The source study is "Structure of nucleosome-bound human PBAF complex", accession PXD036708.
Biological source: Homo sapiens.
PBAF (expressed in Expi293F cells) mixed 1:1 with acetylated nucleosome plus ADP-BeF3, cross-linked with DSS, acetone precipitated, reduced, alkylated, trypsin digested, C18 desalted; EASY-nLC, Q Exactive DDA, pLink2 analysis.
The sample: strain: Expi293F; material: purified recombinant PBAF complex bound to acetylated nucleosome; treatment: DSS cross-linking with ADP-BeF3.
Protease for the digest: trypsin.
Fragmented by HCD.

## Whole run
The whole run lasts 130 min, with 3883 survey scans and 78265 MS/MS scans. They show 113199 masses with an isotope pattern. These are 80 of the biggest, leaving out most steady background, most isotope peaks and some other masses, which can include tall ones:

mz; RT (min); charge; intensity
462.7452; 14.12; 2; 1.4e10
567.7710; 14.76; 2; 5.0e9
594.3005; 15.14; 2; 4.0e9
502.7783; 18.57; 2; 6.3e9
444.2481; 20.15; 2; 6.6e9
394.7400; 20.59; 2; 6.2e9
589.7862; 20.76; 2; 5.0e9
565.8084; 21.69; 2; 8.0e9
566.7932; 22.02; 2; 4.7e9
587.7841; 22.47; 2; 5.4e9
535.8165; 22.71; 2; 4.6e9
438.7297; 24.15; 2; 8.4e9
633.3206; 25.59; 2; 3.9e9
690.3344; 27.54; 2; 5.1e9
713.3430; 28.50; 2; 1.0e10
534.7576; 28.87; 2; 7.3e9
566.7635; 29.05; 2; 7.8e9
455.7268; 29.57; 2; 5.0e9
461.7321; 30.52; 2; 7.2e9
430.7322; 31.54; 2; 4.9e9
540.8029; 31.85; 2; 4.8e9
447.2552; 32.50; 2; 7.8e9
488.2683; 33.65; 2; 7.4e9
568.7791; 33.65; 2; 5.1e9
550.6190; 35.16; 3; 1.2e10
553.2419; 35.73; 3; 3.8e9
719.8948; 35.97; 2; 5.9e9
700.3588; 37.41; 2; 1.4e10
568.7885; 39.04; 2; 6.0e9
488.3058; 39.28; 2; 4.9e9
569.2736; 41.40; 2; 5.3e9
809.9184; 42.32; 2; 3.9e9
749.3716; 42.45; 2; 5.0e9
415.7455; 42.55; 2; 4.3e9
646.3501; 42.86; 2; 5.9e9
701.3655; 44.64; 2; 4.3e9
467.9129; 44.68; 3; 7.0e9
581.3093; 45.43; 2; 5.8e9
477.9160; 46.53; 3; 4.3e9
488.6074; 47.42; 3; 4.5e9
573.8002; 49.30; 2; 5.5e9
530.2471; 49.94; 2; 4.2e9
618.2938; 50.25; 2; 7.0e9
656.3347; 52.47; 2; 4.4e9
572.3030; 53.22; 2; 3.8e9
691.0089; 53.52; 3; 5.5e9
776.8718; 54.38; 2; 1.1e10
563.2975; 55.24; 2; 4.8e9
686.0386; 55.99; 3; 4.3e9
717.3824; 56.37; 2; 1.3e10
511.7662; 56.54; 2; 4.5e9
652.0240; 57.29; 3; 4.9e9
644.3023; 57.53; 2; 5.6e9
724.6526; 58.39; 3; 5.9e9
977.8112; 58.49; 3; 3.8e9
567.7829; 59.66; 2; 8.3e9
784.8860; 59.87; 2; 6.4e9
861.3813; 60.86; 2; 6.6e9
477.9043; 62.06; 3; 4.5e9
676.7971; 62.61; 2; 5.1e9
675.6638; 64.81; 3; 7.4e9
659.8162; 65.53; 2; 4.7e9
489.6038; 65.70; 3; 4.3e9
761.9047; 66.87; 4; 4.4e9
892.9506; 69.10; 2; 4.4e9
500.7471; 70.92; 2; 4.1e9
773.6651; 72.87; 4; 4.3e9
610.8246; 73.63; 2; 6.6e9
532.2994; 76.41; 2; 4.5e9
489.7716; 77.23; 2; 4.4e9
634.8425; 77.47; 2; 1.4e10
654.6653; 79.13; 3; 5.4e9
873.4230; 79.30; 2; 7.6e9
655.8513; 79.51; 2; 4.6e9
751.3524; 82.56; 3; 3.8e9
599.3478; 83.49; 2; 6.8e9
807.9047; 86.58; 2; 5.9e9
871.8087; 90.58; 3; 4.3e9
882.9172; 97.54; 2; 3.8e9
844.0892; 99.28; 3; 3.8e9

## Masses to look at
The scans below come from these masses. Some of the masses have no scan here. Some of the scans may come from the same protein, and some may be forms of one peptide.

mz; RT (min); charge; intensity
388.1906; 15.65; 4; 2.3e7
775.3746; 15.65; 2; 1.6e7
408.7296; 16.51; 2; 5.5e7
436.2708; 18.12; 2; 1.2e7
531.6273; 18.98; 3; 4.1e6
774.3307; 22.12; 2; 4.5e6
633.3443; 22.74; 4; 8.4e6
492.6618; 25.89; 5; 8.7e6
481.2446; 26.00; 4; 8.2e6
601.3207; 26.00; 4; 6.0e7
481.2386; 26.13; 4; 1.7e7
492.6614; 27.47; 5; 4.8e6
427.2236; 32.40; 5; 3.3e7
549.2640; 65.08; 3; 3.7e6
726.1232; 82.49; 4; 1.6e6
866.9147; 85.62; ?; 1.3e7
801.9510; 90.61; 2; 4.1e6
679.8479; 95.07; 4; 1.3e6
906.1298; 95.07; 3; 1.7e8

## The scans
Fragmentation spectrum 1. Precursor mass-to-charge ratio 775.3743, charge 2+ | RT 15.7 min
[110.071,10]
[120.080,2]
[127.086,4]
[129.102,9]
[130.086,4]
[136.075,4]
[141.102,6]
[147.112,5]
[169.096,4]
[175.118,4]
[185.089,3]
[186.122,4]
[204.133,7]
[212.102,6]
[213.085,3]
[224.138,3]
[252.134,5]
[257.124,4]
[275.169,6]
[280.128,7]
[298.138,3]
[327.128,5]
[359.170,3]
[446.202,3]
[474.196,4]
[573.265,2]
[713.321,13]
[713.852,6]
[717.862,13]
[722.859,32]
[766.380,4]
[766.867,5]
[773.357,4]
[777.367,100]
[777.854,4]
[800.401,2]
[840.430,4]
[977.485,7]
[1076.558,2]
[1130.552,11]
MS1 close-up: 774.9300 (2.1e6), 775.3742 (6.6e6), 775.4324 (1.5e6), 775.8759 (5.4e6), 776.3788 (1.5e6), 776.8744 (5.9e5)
Match: DPNFVHSGHGGAVAGK (confidence 99%)
Protein: INO80 complex subunit C (INO80C, Q6PI98)
Peak assignments: 110.07 -> imm(H); 120.08 -> imm(F); 129.10 -> y1-H2O; 130.09 -> y1-NH3; 147.11 -> y1; 185.09 -> a2; 186.12 -> y2-H2O; 204.13 -> y2; 213.09 -> b2; 275.17 -> y3; 327.13 -> b3; 359.17 -> int(PNF); 446.20 -> a4; 474.20 -> b4; 573.27 -> b5; 717.86 -> y15^2; 766.87 -> precursor-NH3^2; 840.43 -> y10; 977.49 -> y11; 1076.56 -> y12

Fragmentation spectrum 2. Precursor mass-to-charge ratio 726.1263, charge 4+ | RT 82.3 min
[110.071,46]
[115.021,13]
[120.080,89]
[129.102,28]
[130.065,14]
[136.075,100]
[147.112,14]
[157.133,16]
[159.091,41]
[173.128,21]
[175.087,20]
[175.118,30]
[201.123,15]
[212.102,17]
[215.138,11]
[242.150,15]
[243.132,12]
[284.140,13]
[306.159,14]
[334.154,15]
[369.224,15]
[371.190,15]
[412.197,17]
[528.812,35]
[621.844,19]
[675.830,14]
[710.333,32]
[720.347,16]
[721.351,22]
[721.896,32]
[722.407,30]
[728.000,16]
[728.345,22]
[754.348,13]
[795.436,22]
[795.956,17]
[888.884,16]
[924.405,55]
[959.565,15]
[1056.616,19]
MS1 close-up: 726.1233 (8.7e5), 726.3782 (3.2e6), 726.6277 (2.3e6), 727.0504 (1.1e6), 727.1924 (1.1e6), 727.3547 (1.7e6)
Match: ALPWQLNDPNYFSIDAPPSFK(cam)PAKK (confidence 20%) or ALPWQLNDPNYFSIDAPPSFKPAK(cam)K (confidence 20%) or something else (confidence 60%)
Protein: INO80 complex subunit C (INO80C, Q6PI98), if the peptide is right
Peak assignments (best match): 120.08 -> imm(F); 129.10 -> y1-H2O; 136.08 -> imm(Y); 147.11 -> y1; 157.13 -> a2; 159.09 -> imm(W); 173.13 -> int(SI-CO); 201.12 -> int(SI); 212.10 -> int(PN); 242.15 -> int(QL); 284.14 -> int(PW); 412.20 -> int(PWQ); 528.81 -> y9^2; 621.84 -> y11^2; 721.90 -> y13^2; 754.35 -> int(PWQLND); 795.44 -> y14^2; 959.57 -> y8; 1056.62 -> y9

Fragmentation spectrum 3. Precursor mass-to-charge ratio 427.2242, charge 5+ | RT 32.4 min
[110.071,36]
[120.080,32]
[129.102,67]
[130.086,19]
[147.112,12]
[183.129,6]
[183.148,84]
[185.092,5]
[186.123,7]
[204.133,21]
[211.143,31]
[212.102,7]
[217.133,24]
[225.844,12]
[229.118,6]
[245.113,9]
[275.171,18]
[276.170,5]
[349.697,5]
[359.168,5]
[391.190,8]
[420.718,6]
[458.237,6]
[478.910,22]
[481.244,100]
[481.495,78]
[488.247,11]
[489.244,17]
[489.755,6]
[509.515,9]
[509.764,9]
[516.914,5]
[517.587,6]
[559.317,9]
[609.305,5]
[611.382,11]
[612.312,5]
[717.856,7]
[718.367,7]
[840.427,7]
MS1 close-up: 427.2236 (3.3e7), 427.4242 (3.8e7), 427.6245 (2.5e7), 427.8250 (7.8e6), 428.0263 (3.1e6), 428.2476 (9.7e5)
Compared with scan 1, this peptide measures about 582.35 Da heavier. The peaks in common include scan 1's y1, y2, y3, y10 and y15^2.
Match: PLPFKDPNFVHSGHGGAVAGK (confidence 90%)
Protein: INO80 complex subunit C (INO80C, Q6PI98)
Peak assignments: 110.07 -> imm(H); 120.08 -> imm(F); 129.10 -> y1-H2O; 130.09 -> y1-NH3; 147.11 -> y1; 183.15 -> a2; 186.12 -> y2-H2O; 204.13 -> y2; 211.14 -> b2; 212.10 -> int(PN); 275.17 -> y3; 276.17 -> int(FK); 349.70 -> b6^2; 359.17 -> int(PNF); 420.72 -> y10^2; 458.24 -> int(PNFV); 478.91 -> y15^3; 488.25 -> int(PFKD); 489.24 -> y11^2; 559.32 -> y7; 612.31 -> y13^2; 717.86 -> y15^2; 840.43 -> y10

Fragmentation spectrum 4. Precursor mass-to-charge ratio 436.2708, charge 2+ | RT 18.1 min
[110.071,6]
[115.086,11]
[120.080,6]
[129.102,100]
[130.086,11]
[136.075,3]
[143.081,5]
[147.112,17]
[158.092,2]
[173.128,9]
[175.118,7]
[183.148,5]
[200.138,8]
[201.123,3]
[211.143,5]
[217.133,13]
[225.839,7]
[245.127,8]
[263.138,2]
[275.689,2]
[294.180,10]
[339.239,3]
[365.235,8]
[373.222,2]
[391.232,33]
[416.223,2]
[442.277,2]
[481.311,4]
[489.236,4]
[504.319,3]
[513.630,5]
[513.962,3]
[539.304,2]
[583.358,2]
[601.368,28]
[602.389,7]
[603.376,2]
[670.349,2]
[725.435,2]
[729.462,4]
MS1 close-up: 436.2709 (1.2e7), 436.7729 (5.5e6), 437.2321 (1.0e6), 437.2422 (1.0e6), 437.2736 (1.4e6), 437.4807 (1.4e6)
Match: AAKPLPFK (confidence 99%)
Protein: INO80 complex subunit C (INO80C, Q6PI98)
Peak assignments: 115.09 -> a2; 120.08 -> imm(F); 129.10 -> y1-H2O; 130.09 -> y1-NH3; 143.08 -> b2; 147.11 -> y1; 294.18 -> y2; 339.24 -> int(KPL); 365.24 -> y6^2; 373.22 -> y3-H2O; 391.23 -> y3; 481.31 -> b5; 504.32 -> y4; 601.37 -> y5; 725.44 -> b7; 729.46 -> y6

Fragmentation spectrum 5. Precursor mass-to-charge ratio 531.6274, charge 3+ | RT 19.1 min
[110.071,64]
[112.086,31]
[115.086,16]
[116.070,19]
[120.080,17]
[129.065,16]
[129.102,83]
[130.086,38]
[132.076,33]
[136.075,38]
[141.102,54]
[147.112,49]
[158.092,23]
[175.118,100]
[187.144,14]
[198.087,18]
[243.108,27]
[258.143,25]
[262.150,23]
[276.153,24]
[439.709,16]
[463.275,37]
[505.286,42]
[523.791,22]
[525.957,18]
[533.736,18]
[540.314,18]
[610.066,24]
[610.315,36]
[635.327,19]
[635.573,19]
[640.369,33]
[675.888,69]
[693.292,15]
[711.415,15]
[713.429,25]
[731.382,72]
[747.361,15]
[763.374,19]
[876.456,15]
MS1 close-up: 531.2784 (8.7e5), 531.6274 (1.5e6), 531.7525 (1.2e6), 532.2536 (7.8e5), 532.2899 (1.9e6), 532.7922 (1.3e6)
Match: unknown

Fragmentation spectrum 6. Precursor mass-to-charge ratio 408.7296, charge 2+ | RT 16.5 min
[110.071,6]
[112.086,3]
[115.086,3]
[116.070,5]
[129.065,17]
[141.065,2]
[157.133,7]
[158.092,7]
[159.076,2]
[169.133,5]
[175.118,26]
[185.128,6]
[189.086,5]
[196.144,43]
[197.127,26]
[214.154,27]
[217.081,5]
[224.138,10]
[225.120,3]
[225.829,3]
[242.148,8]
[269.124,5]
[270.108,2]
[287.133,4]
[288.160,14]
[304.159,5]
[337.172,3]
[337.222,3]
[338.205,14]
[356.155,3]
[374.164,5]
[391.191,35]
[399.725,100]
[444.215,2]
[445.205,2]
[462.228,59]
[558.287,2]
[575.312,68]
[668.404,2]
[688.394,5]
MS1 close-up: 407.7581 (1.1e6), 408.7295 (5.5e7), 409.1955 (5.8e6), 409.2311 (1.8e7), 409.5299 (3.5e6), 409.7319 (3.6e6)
Match: QILASER (confidence 99%)
Protein: INO80 complex subunit C (INO80C, Q6PI98) (or a close relative)
Peak assignments: 112.09 -> imm(R-NH3); 141.07 -> int(AS-H2O); 157.13 -> int(LA-CO); 158.09 -> y1-NH3; 159.08 -> int(AS); 175.12 -> y1; 185.13 -> int(LA); 189.09 -> int(SE-CO); 214.15 -> a2; 217.08 -> int(SE); 224.14 -> b2-H2O; 225.12 -> b2-NH3; 242.15 -> b2; 287.13 -> y2-NH3; 288.16 -> y5^2; 304.16 -> y2; 337.22 -> b3-H2O; 338.21 -> b3-NH3; 374.16 -> y3-NH3; 391.19 -> y3; 399.73 -> precursor-H2O^2; 444.22 -> y4-H2O; 445.21 -> y4-NH3; 462.23 -> y4; 558.29 -> y5-NH3; 575.31 -> y5; 688.39 -> y6

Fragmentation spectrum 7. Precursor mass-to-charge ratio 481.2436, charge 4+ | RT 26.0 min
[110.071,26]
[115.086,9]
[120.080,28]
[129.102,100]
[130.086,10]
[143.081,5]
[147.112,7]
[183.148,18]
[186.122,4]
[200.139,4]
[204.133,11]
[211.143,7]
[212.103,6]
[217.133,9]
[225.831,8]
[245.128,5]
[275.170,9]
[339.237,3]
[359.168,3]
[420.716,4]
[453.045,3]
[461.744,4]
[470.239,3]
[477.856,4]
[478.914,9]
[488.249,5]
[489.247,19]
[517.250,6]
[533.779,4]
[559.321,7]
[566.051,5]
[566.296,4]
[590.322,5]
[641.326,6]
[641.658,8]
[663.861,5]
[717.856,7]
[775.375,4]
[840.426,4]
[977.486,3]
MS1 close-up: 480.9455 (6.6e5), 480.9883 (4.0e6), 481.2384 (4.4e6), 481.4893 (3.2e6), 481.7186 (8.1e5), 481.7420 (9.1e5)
Relative to scan 3, the neutral mass is about 210.14 Da lighter. The peaks in common include scan 3's y2, y3, y7, y10, y10^2, y11^2, y15^2 and y15^3.
Match: PFKDPNFVHSGHGGAVAGK (confidence 99%)
Protein: INO80 complex subunit C (INO80C, Q6PI98)
Peak assignments: 110.07 -> imm(H); 120.08 -> imm(F); 129.10 -> y1-H2O; 130.09 -> y1-NH3; 147.11 -> y1; 186.12 -> y2-H2O; 204.13 -> y2; 212.10 -> int(PN); 217.13 -> a2; 245.13 -> b2; 275.17 -> y3; 359.17 -> int(PNF); 420.72 -> y10^2; 470.24 -> b4-H2O; 478.91 -> y15^3; 488.25 -> b4; 489.25 -> y11^2; 517.25 -> y16^3; 559.32 -> y7; 641.33 -> precursor^3; 641.66 -> precursor^3 isotope; 717.86 -> y15^2; 775.38 -> y16^2; 840.43 -> y10; 977.49 -> y11

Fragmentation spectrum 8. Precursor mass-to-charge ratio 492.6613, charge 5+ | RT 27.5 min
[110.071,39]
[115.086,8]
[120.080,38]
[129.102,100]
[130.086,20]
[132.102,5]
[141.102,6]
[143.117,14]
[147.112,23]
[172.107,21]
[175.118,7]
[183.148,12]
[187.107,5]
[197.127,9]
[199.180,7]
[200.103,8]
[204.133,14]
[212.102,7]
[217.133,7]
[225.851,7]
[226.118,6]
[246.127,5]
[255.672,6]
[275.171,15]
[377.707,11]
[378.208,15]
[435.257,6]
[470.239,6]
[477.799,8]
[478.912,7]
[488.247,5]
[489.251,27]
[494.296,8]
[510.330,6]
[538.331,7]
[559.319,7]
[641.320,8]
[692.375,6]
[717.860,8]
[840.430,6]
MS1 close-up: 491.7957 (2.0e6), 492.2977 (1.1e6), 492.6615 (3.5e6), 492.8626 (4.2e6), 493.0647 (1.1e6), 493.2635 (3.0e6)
Match: (cam)-AAKPLPFKDPNFVHSGHGGAVAGK (confidence 30%) or something else (confidence 70%)
Protein: INO80 complex subunit C (INO80C, Q6PI98), if the peptide is right
Peak assignments: 110.07 -> imm(H); 120.08 -> imm(F); 129.10 -> y1-H2O; 130.09 -> y1-NH3; 147.11 -> y1; 172.11 -> a2; 187.11 -> y2-NH3; 200.10 -> b2; 204.13 -> y2; 212.10 -> int(PN); 275.17 -> y3; 478.91 -> y15^3; 488.25 -> int(PFKD); 489.25 -> y11^2; 538.33 -> b5; 559.32 -> y7; 641.32 -> y19^3; 692.38 -> b12^2; 717.86 -> y15^2; 840.43 -> y10

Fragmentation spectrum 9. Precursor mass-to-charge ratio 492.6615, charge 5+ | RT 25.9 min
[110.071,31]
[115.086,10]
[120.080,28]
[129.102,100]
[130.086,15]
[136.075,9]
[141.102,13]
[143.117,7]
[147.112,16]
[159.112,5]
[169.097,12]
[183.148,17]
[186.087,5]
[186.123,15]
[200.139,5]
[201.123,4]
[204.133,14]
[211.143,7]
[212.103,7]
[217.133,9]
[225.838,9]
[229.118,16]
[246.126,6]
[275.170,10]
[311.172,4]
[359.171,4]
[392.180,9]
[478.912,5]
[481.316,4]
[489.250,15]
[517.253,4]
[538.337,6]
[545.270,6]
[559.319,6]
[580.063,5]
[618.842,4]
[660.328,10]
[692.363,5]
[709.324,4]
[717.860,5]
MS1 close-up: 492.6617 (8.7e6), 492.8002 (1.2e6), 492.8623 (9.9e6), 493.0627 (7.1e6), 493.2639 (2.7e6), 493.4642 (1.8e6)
Match: (cam)-AAKPLPFKDPNFVHSGHGGAVAGK (confidence 20%) or AAK(cam)PLPFKDPNFVHSGHGGAVAGK (confidence 10%) or something else (confidence 70%)
Protein: INO80 complex subunit C (INO80C, Q6PI98), if the peptide is right
Peak assignments (best match): 110.07 -> imm(H); 120.08 -> imm(F); 129.10 -> y1-H2O; 130.09 -> y1-NH3; 147.11 -> y1; 186.09 -> int(GGA); 186.12 -> y2-H2O; 204.13 -> y2; 275.17 -> y3; 311.17 -> b3-NH3; 359.17 -> int(PNF); 478.91 -> y15^3; 489.25 -> y11^2; 517.25 -> y16^3; 538.34 -> b5; 559.32 -> y7; 618.84 -> b11^2; 660.33 -> y14-H2O^2; 717.86 -> y15^2

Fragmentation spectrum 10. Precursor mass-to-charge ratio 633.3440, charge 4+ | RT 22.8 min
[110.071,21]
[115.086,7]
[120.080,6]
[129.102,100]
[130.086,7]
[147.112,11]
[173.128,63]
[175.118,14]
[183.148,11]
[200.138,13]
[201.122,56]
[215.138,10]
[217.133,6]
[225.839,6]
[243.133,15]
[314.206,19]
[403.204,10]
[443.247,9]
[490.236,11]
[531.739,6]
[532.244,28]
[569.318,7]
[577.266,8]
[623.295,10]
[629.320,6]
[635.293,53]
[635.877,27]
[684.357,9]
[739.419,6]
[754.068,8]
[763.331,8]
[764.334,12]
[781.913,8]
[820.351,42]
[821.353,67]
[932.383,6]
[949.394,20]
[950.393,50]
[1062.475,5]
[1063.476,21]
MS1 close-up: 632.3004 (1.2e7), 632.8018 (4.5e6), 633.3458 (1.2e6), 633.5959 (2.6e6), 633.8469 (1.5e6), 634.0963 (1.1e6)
Match: AAKPLPFKDPNFVHSGHGGAVAGKK (confidence 60%) or something else (confidence 40%)
Protein: INO80 complex subunit C (INO80C, Q6PI98), if the peptide is right
Peak assignments: 110.07 -> imm(H); 115.09 -> a2; 120.08 -> imm(F); 129.10 -> y1-H2O; 130.09 -> y1-NH3; 147.11 -> y1; 754.07 -> y22^3; 781.91 -> b14^2

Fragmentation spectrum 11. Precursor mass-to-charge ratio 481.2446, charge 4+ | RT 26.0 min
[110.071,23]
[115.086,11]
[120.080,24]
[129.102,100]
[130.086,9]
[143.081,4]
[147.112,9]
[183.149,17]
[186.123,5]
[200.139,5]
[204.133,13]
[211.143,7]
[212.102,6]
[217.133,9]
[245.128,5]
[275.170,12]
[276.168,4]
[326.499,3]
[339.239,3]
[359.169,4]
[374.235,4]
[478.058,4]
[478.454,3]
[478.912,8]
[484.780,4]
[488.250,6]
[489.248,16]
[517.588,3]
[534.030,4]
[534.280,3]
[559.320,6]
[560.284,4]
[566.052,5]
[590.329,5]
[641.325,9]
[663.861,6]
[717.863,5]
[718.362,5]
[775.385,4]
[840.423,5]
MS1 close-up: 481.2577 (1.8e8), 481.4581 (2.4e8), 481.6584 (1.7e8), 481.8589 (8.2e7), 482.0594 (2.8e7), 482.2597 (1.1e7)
Same precursor as scan 7 and at about the same time. The peaks in common include scan 7's y2, y3, y7, y10, y11^2, y15^2, y15^3 and y16^2.
Match: PFKDPNFVHSGHGGAVAGK (confidence 99%)
Protein: INO80 complex subunit C (INO80C, Q6PI98)
Peak assignments: 110.07 -> imm(H); 120.08 -> imm(F); 129.10 -> y1-H2O; 130.09 -> y1-NH3; 147.11 -> y1; 186.12 -> y2-H2O; 204.13 -> y2; 212.10 -> int(PN); 217.13 -> a2; 245.13 -> b2; 275.17 -> y3; 276.17 -> int(FK); 326.50 -> y11^3; 359.17 -> int(PNF); 374.24 -> y4; 478.91 -> y15^3; 488.25 -> b4; 489.25 -> y11^2; 559.32 -> y7; 641.33 -> precursor^3; 717.86 -> y15^2; 718.36 -> y15^2 isotope; 775.39 -> y16^2; 840.42 -> y10

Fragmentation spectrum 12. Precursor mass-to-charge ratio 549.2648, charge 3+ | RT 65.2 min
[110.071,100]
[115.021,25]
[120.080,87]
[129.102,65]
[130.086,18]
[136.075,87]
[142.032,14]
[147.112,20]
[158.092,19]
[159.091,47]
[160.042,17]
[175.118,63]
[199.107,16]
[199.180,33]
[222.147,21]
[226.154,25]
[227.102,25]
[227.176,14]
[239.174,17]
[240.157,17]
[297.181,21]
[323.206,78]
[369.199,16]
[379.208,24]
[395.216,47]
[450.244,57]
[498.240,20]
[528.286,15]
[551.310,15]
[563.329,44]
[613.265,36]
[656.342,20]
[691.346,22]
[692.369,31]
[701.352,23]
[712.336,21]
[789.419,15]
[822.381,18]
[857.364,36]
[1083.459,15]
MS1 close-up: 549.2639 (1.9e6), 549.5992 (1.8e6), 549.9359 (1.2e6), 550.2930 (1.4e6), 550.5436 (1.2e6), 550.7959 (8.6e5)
Match: GNWAHSGFPEIAFGR (confidence 90%)
Protein: DNA mismatch repair protein Msh6 (MSH6, P52701)
Peak assignments: 110.07 -> imm(H); 120.08 -> imm(F); 158.09 -> y1-NH3; 159.09 -> imm(W); 175.12 -> y1; 199.11 -> int(PE-CO); 227.10 -> int(PE); 379.21 -> y3; 395.22 -> y7^2; 450.24 -> y4; 563.33 -> y5; 692.37 -> y6; 789.42 -> y7; 857.36 -> b8; 1083.46 -> b10

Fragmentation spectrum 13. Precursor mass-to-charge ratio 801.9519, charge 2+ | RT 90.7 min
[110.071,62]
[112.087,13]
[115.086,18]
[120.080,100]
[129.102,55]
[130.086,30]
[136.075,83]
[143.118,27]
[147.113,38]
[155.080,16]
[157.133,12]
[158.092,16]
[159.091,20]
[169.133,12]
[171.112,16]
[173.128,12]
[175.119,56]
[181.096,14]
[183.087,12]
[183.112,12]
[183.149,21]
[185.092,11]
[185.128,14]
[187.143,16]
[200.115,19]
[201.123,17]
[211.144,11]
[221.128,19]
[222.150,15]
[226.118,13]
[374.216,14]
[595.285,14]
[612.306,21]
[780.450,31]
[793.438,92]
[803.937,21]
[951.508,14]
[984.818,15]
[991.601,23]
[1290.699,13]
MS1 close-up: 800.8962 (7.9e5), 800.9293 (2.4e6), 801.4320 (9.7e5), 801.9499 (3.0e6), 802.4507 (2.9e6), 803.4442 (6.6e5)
Match: (carb)-RLPSDVVTGYLALR (confidence 40%) or something else (confidence 60%)
Protein: INO80 complex subunit C (INO80C, Q6PI98), if the peptide is right
Peak assignments: 112.09 -> imm(R-NH3); 136.08 -> imm(Y); 158.09 -> y1-NH3; 175.12 -> y1; 200.12 -> b1; 595.29 -> b5-NH3; 612.31 -> b5; 793.44 -> precursor-NH3^2; 951.51 -> b9-NH3; 991.60 -> y9; 1290.70 -> y12

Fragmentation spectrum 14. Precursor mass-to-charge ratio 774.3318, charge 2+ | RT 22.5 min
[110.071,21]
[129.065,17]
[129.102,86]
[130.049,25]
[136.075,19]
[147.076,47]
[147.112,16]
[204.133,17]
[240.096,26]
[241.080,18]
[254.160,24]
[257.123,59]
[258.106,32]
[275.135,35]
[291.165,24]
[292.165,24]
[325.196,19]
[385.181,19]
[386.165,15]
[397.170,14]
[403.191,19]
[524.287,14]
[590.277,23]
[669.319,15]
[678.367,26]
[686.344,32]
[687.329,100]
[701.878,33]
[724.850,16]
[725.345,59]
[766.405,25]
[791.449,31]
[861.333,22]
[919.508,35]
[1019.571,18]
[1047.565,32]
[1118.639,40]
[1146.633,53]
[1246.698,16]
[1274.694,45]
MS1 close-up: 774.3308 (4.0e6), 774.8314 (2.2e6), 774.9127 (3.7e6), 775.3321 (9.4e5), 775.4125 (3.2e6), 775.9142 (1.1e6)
Match: none found

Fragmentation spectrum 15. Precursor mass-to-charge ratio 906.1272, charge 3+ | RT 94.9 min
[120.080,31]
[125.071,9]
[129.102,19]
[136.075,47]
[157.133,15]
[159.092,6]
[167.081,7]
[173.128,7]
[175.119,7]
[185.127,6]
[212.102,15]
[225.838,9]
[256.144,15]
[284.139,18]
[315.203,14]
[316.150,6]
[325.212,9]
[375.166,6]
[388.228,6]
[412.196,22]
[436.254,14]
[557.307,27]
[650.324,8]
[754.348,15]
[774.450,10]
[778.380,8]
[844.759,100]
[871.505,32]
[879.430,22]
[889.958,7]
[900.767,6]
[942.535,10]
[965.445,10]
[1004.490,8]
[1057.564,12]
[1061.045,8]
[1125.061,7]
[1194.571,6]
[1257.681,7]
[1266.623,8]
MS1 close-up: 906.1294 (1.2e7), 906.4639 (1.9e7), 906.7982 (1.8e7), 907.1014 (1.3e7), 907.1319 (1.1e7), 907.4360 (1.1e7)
Match: ALPWQLNDPNYFSIDAPPSFKPAK (confidence 90%)
Protein: INO80 complex subunit C (INO80C, Q6PI98)
Peak assignments: 120.08 -> imm(F); 129.10 -> y1-H2O; 136.08 -> imm(Y); 157.13 -> a2; 159.09 -> imm(W); 185.13 -> b2; 212.10 -> int(PN); 256.14 -> int(PW-CO); 284.14 -> int(PW); 315.20 -> y3; 316.15 -> int(SID); 375.17 -> int(PNY); 412.20 -> int(PWQ); 436.25 -> y8^2; 557.31 -> int(PPSFK); 754.35 -> int(PWQLND); 774.45 -> y7; 844.76 -> y22^3; 871.51 -> y8; 889.96 -> y16^2; 942.54 -> y9; 1004.49 -> y18^2; 1057.56 -> y10; 1061.05 -> y19^2; 1125.06 -> y20^2; 1257.68 -> y12; 1266.62 -> y22^2

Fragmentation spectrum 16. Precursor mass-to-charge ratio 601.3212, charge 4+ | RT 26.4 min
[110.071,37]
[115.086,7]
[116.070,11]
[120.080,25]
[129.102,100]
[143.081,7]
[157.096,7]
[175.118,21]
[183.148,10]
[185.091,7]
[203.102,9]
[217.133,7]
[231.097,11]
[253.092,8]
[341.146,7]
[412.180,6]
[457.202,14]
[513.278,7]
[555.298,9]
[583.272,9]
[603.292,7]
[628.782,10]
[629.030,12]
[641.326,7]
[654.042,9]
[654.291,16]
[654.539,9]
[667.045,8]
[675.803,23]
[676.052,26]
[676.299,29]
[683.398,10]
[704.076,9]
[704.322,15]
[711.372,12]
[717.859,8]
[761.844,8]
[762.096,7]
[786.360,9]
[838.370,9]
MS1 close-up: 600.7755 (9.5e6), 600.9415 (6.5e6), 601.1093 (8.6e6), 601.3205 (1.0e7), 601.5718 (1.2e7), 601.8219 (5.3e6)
Match: AAKPLPFKDPNFVHSGHGGAVAGK (confidence 60%) or something else (confidence 40%)
Protein: INO80 complex subunit C (INO80C, Q6PI98), if the peptide is right
Peak assignments: 110.07 -> imm(H); 115.09 -> a2; 120.08 -> imm(F); 129.10 -> y1-H2O; 143.08 -> b2; 641.33 -> y19^3; 711.37 -> y21^3; 717.86 -> y15^2

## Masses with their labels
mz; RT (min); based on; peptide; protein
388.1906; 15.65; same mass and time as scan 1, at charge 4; DPNFVHSGHGGAVAGK; INO80C
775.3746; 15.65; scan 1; DPNFVHSGHGGAVAGK; INO80C
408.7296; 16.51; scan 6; QILASER; INO80C (or a close relative)
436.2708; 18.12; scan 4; AAKPLPFK; INO80C
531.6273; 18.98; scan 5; unlabelled; -
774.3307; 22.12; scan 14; unlabelled; -
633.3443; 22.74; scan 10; AAKPLPFKDPNFVHSGHGGAVAGKK (uncertain); INO80C, if the peptide is right
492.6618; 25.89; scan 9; (cam)-AAKPLPFKDPNFVHSGHGGAVAGK (only a guess); INO80C, if the peptide is right
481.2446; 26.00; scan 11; PFKDPNFVHSGHGGAVAGK; INO80C
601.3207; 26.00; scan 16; AAKPLPFKDPNFVHSGHGGAVAGK (uncertain); INO80C, if the peptide is right
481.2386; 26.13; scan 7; PFKDPNFVHSGHGGAVAGK; INO80C
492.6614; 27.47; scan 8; (cam)-AAKPLPFKDPNFVHSGHGGAVAGK (only a guess); INO80C, if the peptide is right
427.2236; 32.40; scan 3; PLPFKDPNFVHSGHGGAVAGK; INO80C
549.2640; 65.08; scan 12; GNWAHSGFPEIAFGR; MSH6
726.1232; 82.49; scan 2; ALPWQLNDPNYFSIDAPPSFK(cam)PAKK (only a guess); INO80C, if the peptide is right
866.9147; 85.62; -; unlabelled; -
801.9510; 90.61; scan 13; (carb)-RLPSDVVTGYLALR (only a guess); INO80C, if the peptide is right
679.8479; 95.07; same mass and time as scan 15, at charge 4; ALPWQLNDPNYFSIDAPPSFKPAK; INO80C
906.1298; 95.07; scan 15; ALPWQLNDPNYFSIDAPPSFKPAK; INO80C

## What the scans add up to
- Scans 1, 3, 4, 6, 7, 11 and 15: 6 peptides of INO80 complex subunit C (INO80C, Q6PI98). These scans cover residues 77-100 and 110-140 of its 192 residues. 1 of the peptides could also come from a close relative. Scans 2, 8, 9, 10, 13 and 16 may belong here too.